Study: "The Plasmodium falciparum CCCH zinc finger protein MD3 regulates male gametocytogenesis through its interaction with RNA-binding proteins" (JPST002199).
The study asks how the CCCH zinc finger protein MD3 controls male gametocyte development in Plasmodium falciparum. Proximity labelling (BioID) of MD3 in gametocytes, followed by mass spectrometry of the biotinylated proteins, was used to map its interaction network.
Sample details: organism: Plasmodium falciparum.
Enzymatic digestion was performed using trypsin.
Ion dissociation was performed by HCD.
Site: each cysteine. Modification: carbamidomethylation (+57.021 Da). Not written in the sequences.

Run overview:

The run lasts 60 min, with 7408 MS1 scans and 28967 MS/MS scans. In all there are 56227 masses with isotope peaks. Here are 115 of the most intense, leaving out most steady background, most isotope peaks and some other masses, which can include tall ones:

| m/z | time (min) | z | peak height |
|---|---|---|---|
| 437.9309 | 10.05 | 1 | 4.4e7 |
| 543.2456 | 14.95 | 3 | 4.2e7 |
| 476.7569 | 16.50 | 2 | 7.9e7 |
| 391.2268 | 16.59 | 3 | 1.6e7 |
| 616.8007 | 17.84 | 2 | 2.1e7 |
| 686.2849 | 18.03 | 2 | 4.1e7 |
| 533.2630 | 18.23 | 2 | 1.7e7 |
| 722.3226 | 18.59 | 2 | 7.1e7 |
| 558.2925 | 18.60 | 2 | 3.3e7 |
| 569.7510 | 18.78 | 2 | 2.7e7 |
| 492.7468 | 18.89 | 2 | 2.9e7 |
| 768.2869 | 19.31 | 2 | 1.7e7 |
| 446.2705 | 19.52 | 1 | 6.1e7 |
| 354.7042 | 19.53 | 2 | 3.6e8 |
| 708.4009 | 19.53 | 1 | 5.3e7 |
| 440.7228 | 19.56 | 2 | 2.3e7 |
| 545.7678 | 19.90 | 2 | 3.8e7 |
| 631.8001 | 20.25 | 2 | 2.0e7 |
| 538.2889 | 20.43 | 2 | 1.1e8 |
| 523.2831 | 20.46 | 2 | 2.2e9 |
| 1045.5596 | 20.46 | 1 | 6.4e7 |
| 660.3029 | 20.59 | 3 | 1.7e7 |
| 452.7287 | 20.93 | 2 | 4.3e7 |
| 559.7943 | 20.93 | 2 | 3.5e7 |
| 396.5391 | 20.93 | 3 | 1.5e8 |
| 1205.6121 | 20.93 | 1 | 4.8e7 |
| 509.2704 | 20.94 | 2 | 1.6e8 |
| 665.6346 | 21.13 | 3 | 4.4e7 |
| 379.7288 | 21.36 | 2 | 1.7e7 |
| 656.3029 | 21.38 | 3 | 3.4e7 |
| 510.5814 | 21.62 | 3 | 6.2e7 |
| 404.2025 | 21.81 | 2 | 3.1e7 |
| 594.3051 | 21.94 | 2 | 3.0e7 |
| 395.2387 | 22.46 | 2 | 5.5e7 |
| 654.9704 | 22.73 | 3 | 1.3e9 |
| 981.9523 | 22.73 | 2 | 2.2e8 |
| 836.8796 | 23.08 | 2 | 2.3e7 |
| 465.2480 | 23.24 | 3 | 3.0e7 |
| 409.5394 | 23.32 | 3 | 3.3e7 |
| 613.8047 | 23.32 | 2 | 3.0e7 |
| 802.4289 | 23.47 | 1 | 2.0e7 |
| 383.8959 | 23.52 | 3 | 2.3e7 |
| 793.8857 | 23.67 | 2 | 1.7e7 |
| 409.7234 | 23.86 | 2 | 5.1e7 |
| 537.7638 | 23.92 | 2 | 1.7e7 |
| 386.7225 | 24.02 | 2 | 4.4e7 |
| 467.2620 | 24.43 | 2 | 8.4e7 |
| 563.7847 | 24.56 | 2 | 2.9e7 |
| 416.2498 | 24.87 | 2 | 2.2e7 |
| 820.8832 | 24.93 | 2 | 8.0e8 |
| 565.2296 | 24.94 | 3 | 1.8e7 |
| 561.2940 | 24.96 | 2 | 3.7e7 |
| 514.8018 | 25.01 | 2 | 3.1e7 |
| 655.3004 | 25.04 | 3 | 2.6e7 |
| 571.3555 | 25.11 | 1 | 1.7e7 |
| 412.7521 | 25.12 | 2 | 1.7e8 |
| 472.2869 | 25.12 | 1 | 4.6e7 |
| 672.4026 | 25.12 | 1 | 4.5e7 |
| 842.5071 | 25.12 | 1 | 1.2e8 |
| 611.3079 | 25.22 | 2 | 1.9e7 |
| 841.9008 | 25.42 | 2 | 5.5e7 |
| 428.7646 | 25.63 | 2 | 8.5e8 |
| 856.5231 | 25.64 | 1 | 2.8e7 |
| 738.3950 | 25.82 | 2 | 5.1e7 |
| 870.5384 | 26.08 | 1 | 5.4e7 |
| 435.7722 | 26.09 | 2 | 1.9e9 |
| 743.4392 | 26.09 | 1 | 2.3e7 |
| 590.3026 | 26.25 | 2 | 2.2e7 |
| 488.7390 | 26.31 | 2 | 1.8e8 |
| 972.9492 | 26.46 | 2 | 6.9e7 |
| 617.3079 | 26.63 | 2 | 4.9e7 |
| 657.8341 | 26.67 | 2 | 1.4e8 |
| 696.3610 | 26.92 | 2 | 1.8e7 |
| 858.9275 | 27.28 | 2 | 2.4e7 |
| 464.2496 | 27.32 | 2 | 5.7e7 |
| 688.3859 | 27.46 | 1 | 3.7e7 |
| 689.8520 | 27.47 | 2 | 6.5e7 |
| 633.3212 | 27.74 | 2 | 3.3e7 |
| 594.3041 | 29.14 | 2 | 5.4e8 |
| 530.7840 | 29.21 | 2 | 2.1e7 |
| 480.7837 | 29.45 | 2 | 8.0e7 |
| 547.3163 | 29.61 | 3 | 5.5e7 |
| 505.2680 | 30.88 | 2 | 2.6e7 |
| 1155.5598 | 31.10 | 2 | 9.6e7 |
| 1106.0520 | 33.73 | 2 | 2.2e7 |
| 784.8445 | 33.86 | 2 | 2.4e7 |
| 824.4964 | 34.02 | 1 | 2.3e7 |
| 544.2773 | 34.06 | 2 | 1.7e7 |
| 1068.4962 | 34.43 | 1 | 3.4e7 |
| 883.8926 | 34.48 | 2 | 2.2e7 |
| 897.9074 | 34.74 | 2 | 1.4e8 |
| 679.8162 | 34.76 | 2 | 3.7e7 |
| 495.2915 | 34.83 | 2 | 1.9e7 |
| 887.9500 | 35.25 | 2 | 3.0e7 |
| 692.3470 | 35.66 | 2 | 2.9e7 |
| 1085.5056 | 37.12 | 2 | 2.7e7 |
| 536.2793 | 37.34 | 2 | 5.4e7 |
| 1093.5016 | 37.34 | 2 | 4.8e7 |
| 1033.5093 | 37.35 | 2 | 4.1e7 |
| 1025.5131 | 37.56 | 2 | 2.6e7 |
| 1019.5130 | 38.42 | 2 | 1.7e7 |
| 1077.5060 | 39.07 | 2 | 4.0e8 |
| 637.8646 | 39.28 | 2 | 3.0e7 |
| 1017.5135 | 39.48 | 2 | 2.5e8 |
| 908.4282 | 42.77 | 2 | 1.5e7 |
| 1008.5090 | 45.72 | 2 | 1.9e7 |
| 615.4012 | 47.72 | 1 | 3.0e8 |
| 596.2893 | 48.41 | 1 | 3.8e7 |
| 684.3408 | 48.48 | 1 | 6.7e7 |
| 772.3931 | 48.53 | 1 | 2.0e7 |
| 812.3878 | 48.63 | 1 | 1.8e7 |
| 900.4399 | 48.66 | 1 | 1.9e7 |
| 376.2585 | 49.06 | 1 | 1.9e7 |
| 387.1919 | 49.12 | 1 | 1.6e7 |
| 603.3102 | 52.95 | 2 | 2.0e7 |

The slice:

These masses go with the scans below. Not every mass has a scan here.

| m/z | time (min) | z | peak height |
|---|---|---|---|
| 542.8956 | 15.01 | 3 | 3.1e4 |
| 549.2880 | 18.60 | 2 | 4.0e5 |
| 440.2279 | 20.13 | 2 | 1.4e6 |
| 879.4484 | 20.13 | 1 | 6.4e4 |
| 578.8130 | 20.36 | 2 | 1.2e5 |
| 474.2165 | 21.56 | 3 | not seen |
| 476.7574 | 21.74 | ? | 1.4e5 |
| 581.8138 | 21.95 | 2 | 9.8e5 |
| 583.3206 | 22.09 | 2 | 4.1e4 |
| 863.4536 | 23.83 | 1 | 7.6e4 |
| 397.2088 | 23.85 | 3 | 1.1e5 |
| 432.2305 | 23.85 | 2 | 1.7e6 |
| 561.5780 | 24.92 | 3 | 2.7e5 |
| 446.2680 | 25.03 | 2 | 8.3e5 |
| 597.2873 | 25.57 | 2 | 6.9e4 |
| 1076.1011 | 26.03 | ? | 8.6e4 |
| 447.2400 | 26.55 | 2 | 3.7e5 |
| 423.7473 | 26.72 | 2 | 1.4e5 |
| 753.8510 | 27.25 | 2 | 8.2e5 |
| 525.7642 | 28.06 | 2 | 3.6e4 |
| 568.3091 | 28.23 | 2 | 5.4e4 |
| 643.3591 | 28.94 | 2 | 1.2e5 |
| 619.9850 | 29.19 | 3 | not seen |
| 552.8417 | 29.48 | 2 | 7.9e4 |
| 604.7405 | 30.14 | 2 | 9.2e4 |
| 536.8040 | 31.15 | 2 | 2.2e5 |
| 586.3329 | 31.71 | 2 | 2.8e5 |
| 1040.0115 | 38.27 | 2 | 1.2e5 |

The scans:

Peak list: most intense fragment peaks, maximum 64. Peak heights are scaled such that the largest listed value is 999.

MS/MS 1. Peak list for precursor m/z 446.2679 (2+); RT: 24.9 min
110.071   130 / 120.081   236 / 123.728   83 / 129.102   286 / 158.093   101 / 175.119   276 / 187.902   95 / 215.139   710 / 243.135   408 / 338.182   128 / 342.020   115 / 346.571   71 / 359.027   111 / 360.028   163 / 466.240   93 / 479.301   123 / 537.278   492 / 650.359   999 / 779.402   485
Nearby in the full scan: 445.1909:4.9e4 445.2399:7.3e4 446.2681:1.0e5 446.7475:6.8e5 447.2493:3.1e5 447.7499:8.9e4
First choice: unassigned

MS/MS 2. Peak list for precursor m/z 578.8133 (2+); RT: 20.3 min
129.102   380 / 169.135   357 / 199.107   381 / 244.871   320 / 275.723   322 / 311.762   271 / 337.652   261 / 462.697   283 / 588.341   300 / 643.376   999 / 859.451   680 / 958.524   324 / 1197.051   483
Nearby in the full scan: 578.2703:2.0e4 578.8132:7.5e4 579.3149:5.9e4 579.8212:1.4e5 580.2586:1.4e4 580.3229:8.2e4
First choice: TPVTDPATGAVK - very likely
Matched peaks:
129.102  y1-H2O
199.107  b2
643.376  y7
859.451  y9
958.524  y10

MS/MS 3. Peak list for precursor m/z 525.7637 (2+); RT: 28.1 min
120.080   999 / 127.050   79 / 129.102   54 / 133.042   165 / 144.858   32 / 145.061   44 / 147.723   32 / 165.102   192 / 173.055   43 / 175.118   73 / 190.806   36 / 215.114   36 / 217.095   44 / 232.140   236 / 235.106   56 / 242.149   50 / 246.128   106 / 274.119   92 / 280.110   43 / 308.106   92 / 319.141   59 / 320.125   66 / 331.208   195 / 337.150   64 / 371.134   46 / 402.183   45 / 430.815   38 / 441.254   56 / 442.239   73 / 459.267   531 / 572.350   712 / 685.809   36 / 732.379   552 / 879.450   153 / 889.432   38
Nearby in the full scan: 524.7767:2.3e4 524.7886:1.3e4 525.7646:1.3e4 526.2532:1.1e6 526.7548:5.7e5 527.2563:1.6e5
First choice: GNFCIQVGR - very likely
Matched peaks:
120.080  immonium F
133.042  immonium C(cam)
175.118  y1
215.114  y2-NH3
232.140  y2
242.149  int IQ
280.110  int FC-CO
308.106  int FC
319.141  b3
331.208  y3
402.183  int CIQ
441.254  y4-H2O
442.239  y4-NH3
459.267  y4
572.350  y5
732.379  y6
879.450  y7

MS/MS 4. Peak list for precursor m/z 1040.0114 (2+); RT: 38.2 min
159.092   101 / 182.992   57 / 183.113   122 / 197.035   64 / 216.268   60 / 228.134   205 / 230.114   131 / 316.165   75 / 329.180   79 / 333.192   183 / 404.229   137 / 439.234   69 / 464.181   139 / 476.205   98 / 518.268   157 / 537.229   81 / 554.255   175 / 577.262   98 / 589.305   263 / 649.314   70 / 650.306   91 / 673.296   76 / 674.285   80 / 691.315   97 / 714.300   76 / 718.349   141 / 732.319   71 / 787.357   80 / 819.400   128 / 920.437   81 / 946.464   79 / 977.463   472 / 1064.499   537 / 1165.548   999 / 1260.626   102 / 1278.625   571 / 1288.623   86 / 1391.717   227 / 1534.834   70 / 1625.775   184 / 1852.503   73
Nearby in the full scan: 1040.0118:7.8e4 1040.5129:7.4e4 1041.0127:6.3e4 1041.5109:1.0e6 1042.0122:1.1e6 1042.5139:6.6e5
First choice: DNFSLLENILEDMNQRK - toss-up
Matched peaks:
464.181  b4
577.262  b5
819.400  b7
920.437  y7
1260.626  y10
1288.623  b11

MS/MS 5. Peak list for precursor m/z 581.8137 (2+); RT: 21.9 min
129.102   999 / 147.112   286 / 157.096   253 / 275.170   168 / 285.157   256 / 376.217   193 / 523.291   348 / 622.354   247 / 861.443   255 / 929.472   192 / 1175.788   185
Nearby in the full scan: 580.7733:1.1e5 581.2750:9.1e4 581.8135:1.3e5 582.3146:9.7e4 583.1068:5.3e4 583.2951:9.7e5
First choice: GVQQQVFQTK - near certain
Matched peaks:
129.102  a2
147.112  y1
157.096  b2
285.157  b3
376.217  y3
523.291  y4
622.354  y5
861.443  y7-NH3

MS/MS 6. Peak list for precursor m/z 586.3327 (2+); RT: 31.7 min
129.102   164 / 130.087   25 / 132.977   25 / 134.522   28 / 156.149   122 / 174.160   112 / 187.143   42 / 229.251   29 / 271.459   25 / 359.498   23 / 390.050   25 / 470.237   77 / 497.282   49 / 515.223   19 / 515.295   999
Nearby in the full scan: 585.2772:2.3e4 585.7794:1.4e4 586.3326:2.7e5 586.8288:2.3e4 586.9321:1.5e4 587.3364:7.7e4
First choice: KTWAAVPKDR - toss-up
Matched peaks:
470.237  b4-NH3
497.282  y4-H2O
515.295  y4

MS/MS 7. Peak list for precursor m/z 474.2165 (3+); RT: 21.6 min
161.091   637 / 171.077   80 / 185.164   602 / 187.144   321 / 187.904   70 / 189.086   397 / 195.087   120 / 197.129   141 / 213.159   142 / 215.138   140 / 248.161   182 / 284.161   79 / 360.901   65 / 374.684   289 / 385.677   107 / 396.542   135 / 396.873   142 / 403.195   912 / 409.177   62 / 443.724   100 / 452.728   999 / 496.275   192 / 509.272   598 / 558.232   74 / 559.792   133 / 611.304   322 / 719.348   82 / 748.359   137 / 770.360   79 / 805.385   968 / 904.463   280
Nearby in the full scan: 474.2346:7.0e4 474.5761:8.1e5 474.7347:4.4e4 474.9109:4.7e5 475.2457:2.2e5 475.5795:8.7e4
First choice: QQEMVGDETLDR - toss-up
Matched peaks:
374.684  y6^2+
403.195  y7^2+
443.724  y8-H2O^2+
452.728  y8^2+
748.359  y6
805.385  y7

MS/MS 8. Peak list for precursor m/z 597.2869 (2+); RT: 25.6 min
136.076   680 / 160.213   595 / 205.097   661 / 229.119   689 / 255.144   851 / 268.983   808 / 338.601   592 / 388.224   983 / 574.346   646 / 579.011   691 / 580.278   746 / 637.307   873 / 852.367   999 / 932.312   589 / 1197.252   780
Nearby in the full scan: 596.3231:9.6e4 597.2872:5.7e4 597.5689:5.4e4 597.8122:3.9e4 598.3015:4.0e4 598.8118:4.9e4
First choice: LDLGEDYPSGK - very likely
Matched peaks:
136.076  immonium Y
229.119  b2
388.224  y4
852.367  y8

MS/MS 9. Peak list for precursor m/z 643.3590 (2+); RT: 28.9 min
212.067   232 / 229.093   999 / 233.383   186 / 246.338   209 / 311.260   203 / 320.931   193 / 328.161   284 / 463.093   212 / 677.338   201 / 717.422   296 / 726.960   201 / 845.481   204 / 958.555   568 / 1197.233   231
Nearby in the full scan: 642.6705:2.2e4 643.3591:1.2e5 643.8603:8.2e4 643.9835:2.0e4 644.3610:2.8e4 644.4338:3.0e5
First choice: NNVLQVESVGVK - very likely
Matched peaks:
212.067  b2-NH3
229.093  b2
328.161  b3
958.555  y9

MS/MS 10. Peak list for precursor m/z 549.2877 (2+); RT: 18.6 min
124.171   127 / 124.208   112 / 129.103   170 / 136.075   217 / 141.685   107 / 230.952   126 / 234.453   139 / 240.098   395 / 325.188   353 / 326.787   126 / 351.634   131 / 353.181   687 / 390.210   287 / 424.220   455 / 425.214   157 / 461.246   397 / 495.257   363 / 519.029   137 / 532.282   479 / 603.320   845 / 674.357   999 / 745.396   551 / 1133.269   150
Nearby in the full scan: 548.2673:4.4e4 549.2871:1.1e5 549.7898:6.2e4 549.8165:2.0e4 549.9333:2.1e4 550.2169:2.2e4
First choice: unknown

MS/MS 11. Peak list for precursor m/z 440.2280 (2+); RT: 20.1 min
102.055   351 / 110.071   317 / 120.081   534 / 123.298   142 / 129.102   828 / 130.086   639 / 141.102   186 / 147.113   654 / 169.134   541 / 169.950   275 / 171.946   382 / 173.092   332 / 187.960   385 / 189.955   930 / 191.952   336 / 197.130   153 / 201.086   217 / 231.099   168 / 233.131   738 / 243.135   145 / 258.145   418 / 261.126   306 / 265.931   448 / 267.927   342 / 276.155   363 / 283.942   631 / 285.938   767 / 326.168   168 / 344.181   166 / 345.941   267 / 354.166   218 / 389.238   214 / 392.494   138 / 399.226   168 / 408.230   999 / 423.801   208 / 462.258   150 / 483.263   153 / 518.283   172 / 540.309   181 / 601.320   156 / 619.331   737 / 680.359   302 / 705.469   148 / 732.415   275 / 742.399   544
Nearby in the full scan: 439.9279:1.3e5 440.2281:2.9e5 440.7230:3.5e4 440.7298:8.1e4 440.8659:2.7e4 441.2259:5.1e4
First choice: M(+15.99)LTELEK - near certain
Matched peaks:
102.055  immonium E
129.102  y1-H2O
130.086  y1-NH3
147.113  y1
197.130  b2-CH4SO
233.131  a2
258.145  y2-H2O
261.126  b2
276.155  y2
344.181  int LTE
389.238  y3
408.230  prec-CH4SO^2+
518.283  y4
601.320  y5-H2O
619.331  y5
732.415  y6

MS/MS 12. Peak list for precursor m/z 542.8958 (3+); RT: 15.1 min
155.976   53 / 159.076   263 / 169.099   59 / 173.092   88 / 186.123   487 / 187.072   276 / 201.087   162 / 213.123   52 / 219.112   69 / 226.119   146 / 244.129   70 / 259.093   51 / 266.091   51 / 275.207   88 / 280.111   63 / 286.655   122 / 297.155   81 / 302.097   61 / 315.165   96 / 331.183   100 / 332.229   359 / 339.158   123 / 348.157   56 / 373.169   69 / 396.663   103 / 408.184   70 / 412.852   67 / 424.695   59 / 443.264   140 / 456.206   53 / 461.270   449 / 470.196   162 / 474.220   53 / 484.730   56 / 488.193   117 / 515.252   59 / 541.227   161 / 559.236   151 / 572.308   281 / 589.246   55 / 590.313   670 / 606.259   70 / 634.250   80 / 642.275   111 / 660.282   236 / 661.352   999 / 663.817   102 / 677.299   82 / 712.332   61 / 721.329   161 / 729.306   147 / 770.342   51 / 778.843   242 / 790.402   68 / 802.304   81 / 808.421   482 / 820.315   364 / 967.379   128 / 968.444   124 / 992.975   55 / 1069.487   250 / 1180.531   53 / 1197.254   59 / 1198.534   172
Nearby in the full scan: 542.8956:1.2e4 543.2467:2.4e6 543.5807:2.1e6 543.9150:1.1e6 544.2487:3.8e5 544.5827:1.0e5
First choice: none found

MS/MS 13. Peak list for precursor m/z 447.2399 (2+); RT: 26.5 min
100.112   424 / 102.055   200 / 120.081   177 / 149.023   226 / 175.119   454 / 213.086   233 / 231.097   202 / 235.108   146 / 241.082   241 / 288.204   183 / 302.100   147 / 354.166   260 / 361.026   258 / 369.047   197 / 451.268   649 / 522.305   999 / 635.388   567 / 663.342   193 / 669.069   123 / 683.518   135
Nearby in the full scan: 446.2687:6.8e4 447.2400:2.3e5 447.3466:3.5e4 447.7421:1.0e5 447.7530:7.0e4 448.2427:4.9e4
First choice: EELAYLR - very likely
Matched peaks:
102.055  a1
175.119  y1
231.097  a2
235.108  int AY
241.082  b2-H2O
288.204  y2
354.166  b3-H2O
451.268  y3
522.305  y4
635.388  y5

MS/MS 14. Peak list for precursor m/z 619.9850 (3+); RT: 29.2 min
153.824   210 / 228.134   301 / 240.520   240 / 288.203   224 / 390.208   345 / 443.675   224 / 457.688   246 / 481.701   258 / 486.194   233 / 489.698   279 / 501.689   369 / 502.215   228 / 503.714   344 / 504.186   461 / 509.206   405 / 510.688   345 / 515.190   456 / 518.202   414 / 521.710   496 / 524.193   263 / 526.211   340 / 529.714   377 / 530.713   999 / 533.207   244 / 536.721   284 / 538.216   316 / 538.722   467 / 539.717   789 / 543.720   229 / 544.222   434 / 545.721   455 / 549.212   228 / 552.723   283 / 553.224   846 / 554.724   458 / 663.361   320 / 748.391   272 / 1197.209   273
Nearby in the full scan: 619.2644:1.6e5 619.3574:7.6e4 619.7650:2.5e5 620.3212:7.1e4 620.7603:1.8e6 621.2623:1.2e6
First choice: unidentified

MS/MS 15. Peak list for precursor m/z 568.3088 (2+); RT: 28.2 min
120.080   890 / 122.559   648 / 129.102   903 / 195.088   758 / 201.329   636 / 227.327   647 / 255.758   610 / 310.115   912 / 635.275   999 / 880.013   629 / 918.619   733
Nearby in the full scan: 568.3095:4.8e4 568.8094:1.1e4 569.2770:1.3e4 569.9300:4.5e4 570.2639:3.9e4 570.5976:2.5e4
First choice: HGDLPDIQIK - toss-up
Matched peaks:
129.102  y1-H2O
195.088  b2
310.115  b3
635.275  b6

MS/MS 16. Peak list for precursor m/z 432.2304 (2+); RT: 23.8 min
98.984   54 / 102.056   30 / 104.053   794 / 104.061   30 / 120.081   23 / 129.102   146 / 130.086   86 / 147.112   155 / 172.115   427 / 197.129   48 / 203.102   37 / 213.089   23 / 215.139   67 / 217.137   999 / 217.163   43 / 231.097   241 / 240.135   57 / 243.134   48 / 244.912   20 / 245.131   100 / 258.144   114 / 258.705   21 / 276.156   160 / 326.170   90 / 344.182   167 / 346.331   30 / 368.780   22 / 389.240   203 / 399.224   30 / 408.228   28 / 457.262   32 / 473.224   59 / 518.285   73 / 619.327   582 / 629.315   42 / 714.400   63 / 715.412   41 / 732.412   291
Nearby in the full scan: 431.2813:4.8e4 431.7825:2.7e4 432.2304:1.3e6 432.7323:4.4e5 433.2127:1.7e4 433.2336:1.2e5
Compared with scan 11, this peptide measures about 16.00 Da lighter. The peaks in common include that scan's y1, y2, y3, y4, y5 and y6. Moved by the same mass: that scan's b2 to 245.131.
First choice: MLTELEK - very likely
Matched peaks:
102.056  immonium E
104.053  immonium M
129.102  y1-H2O
130.086  y1-NH3
147.112  y1
197.129  int LT-H2O
203.102  int TE-CO
215.139  int LT
217.137  a2
231.097  int TE
243.134  int EL
245.131  b2
258.144  y2-H2O
276.156  y2
326.170  int LTE-H2O
344.182  int LTE
389.240  y3
457.262  int LTEL
473.224  int TELE
518.285  y4
619.327  y5
714.400  y6-H2O
732.412  y6

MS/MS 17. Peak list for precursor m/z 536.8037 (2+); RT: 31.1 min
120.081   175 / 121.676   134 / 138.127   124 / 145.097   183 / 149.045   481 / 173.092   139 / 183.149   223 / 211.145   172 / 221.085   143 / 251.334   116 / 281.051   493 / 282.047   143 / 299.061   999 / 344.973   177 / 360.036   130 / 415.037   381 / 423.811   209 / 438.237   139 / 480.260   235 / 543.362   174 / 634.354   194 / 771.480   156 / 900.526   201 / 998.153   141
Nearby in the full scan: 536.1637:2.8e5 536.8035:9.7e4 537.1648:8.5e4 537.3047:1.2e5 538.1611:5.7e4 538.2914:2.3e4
First choice: TAEEVAALIR - likely
Matched peaks:
145.097  a2
173.092  b2
543.362  y5
771.480  y7
900.526  y8

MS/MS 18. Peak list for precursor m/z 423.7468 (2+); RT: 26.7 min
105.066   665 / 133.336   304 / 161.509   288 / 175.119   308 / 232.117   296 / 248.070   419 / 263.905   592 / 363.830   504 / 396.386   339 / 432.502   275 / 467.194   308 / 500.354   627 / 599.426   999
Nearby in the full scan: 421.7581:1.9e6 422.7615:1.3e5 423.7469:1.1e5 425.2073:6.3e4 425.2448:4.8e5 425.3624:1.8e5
First choice: SCVIVIR - toss-up; else SCVIVLR - long shot
Leucine and isoleucine cannot be told apart here.
Matched peaks (best match):
175.119  y1
248.070  b2
500.354  y4
599.426  y5

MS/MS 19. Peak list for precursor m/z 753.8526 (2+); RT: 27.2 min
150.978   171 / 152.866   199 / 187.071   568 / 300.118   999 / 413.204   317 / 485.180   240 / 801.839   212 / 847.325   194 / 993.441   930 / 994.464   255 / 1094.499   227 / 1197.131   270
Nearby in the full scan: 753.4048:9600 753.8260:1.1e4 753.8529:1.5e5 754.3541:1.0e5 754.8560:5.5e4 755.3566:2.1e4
First choice: (+42.01)-AGELTPEEEAQYK - very likely
Matched peaks:
187.071  int GE
300.118  b3
413.204  b4
993.441  y8
1094.499  y9

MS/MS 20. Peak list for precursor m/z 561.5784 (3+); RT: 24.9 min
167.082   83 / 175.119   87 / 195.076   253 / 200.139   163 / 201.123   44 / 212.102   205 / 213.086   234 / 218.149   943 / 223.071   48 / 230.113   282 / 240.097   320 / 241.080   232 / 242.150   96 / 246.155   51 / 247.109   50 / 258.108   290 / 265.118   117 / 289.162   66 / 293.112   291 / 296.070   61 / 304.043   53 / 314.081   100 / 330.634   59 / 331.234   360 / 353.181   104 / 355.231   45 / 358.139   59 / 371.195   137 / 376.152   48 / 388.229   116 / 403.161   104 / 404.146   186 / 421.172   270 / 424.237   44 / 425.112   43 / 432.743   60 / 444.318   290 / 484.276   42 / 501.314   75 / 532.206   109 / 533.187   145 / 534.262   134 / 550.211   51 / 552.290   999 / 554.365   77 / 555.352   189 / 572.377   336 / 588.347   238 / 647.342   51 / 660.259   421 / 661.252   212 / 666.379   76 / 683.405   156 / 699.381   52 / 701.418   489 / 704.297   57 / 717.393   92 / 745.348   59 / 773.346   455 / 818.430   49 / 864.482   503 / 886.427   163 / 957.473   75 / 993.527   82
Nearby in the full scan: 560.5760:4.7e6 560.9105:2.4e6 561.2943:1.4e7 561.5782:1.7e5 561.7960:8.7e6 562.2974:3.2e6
First choice: unassigned

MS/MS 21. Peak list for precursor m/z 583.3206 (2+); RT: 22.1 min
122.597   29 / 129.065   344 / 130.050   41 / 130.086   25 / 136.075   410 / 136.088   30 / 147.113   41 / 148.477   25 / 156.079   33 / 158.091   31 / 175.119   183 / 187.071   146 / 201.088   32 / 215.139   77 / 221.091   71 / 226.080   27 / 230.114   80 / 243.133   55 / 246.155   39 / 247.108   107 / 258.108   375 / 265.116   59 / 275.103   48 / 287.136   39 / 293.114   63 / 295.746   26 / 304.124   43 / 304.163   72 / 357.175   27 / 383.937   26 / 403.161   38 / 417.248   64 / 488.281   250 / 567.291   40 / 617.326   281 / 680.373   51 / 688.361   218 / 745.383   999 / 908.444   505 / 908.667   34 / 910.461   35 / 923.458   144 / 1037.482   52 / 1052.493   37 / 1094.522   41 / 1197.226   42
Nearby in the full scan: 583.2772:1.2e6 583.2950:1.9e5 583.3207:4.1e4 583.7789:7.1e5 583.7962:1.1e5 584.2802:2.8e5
First choice: no peptide assigned

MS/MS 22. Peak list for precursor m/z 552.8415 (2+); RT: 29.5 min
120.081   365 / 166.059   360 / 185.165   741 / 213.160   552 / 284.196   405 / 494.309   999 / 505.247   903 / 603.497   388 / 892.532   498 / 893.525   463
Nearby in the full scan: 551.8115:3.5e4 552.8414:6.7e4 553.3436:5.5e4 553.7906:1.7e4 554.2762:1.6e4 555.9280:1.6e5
First choice: LVAIVDPHIK - likely
Matched peaks:
185.165  a2
213.160  b2
284.196  b3
494.309  y4
892.532  y8

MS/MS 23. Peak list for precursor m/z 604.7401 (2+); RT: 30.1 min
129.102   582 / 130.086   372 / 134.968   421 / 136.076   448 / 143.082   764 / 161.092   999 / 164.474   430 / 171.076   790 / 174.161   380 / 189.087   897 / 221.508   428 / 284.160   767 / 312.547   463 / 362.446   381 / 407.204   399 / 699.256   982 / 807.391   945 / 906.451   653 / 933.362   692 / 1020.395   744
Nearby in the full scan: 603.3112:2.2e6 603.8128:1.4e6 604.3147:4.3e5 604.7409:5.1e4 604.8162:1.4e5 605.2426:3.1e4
First choice: TSCSYCTMAK - toss-up
Matched peaks:
129.102  y1-H2O
130.086  y1-NH3
136.076  immonium Y
161.092  a2
171.076  b2-H2O
189.087  b2
1020.395  y8

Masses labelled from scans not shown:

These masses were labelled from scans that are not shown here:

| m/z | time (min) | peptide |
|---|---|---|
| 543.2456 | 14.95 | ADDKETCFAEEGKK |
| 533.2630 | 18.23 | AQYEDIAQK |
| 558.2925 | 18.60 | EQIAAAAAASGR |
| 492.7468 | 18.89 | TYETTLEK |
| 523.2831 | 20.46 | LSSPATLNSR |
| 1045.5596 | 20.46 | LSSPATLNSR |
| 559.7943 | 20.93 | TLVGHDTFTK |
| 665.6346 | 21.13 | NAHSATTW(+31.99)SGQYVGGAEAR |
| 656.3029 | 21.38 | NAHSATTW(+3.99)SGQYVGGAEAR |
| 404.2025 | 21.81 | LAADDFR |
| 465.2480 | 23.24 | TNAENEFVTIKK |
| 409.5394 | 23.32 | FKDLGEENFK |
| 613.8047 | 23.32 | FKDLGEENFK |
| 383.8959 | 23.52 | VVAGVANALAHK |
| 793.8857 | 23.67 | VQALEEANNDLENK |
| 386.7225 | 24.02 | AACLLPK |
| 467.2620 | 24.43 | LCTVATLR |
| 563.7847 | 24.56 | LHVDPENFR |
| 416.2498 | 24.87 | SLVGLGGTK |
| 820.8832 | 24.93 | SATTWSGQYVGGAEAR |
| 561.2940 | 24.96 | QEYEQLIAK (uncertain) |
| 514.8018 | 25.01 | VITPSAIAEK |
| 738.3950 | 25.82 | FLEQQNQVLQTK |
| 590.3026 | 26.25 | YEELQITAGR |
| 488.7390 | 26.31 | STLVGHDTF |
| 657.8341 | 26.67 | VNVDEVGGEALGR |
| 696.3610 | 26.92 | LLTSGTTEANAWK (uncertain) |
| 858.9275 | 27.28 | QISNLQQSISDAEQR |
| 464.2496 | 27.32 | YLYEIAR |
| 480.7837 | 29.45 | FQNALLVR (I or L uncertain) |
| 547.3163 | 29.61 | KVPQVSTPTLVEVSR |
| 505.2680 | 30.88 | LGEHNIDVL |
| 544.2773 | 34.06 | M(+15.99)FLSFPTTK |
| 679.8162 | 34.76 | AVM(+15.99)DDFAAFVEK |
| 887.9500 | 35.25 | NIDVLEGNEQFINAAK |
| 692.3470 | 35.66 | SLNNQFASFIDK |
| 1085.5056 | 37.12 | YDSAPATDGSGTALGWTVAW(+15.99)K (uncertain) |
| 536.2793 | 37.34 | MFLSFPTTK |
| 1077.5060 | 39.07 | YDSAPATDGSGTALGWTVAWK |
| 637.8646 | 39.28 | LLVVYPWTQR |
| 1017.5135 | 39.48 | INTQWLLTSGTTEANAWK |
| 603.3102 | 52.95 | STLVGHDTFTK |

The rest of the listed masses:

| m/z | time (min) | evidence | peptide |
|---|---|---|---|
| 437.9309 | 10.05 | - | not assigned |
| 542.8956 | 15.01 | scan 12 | not assigned |
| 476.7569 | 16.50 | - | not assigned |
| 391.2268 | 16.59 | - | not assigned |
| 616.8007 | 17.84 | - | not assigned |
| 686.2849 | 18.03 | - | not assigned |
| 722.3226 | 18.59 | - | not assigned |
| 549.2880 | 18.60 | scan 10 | not assigned |
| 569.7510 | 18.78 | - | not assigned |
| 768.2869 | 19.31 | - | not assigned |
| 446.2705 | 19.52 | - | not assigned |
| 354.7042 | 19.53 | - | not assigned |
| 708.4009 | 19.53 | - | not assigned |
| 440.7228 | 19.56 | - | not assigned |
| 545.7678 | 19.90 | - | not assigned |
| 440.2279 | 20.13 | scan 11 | M(+15.99)LTELEK |
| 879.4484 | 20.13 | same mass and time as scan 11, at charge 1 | M(+15.99)LTELEK |
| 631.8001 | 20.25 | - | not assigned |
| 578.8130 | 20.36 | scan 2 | TPVTDPATGAVK |
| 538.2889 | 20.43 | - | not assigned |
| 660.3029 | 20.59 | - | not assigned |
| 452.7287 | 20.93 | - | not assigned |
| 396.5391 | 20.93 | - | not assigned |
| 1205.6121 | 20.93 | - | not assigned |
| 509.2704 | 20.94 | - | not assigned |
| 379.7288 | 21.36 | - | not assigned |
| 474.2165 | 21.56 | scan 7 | QQEMVGDETLDR (uncertain) |
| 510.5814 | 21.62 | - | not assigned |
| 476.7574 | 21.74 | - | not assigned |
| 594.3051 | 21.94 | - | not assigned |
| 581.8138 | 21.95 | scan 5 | GVQQQVFQTK |
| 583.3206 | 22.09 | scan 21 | not assigned |
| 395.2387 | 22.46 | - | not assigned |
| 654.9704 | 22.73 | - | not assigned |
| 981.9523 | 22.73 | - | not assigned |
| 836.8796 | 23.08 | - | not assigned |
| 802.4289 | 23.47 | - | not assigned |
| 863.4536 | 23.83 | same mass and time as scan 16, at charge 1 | MLTELEK |
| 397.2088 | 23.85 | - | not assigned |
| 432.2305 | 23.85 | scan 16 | MLTELEK |
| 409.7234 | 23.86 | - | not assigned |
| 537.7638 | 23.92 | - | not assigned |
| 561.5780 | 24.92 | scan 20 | not assigned |
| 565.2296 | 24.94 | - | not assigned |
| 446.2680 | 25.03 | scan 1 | not assigned |
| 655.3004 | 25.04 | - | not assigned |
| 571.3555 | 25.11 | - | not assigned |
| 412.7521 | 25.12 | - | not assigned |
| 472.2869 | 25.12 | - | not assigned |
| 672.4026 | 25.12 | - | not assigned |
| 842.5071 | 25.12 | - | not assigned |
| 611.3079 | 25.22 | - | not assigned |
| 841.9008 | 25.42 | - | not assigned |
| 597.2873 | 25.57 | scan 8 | LDLGEDYPSGK |
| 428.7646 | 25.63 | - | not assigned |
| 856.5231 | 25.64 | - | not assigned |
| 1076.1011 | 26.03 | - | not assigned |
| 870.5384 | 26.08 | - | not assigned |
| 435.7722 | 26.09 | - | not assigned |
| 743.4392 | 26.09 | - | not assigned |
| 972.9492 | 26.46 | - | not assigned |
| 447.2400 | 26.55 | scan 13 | EELAYLR |
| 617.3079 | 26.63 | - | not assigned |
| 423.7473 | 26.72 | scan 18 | SCVIVIR (uncertain) |
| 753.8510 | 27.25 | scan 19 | (+42.01)-AGELTPEEEAQYK |
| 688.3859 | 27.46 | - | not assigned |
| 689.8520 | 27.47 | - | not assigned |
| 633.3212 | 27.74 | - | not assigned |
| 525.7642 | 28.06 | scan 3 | GNFCIQVGR |
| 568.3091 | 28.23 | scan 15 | HGDLPDIQIK (uncertain) |
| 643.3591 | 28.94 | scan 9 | NNVLQVESVGVK |
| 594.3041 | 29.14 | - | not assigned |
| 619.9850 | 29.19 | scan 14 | not assigned |
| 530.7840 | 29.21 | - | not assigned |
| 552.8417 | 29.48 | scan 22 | LVAIVDPHIK (uncertain) |
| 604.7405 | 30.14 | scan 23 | TSCSYCTMAK (uncertain) |
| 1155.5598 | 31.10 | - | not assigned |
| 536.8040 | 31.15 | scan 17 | TAEEVAALIR (uncertain) |
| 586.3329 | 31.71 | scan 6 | KTWAAVPKDR (uncertain) |
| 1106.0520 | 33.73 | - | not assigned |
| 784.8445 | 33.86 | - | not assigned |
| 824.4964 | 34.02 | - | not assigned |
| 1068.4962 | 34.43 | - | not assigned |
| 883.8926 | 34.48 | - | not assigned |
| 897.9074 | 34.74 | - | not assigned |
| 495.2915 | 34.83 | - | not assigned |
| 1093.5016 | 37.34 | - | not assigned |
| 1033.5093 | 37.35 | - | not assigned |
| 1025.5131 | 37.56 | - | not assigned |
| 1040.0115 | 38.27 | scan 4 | DNFSLLENILEDMNQRK (uncertain) |
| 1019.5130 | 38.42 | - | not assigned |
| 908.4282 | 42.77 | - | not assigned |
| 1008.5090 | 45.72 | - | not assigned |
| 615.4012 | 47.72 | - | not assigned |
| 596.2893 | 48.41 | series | likely an ethoxylated polymer, one of a series 44.026 Da apart in neutral mass |
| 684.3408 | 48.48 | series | likely an ethoxylated polymer, one of a series 44.026 Da apart in neutral mass |
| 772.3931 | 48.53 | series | likely an ethoxylated polymer, one of a series 44.026 Da apart in neutral mass |
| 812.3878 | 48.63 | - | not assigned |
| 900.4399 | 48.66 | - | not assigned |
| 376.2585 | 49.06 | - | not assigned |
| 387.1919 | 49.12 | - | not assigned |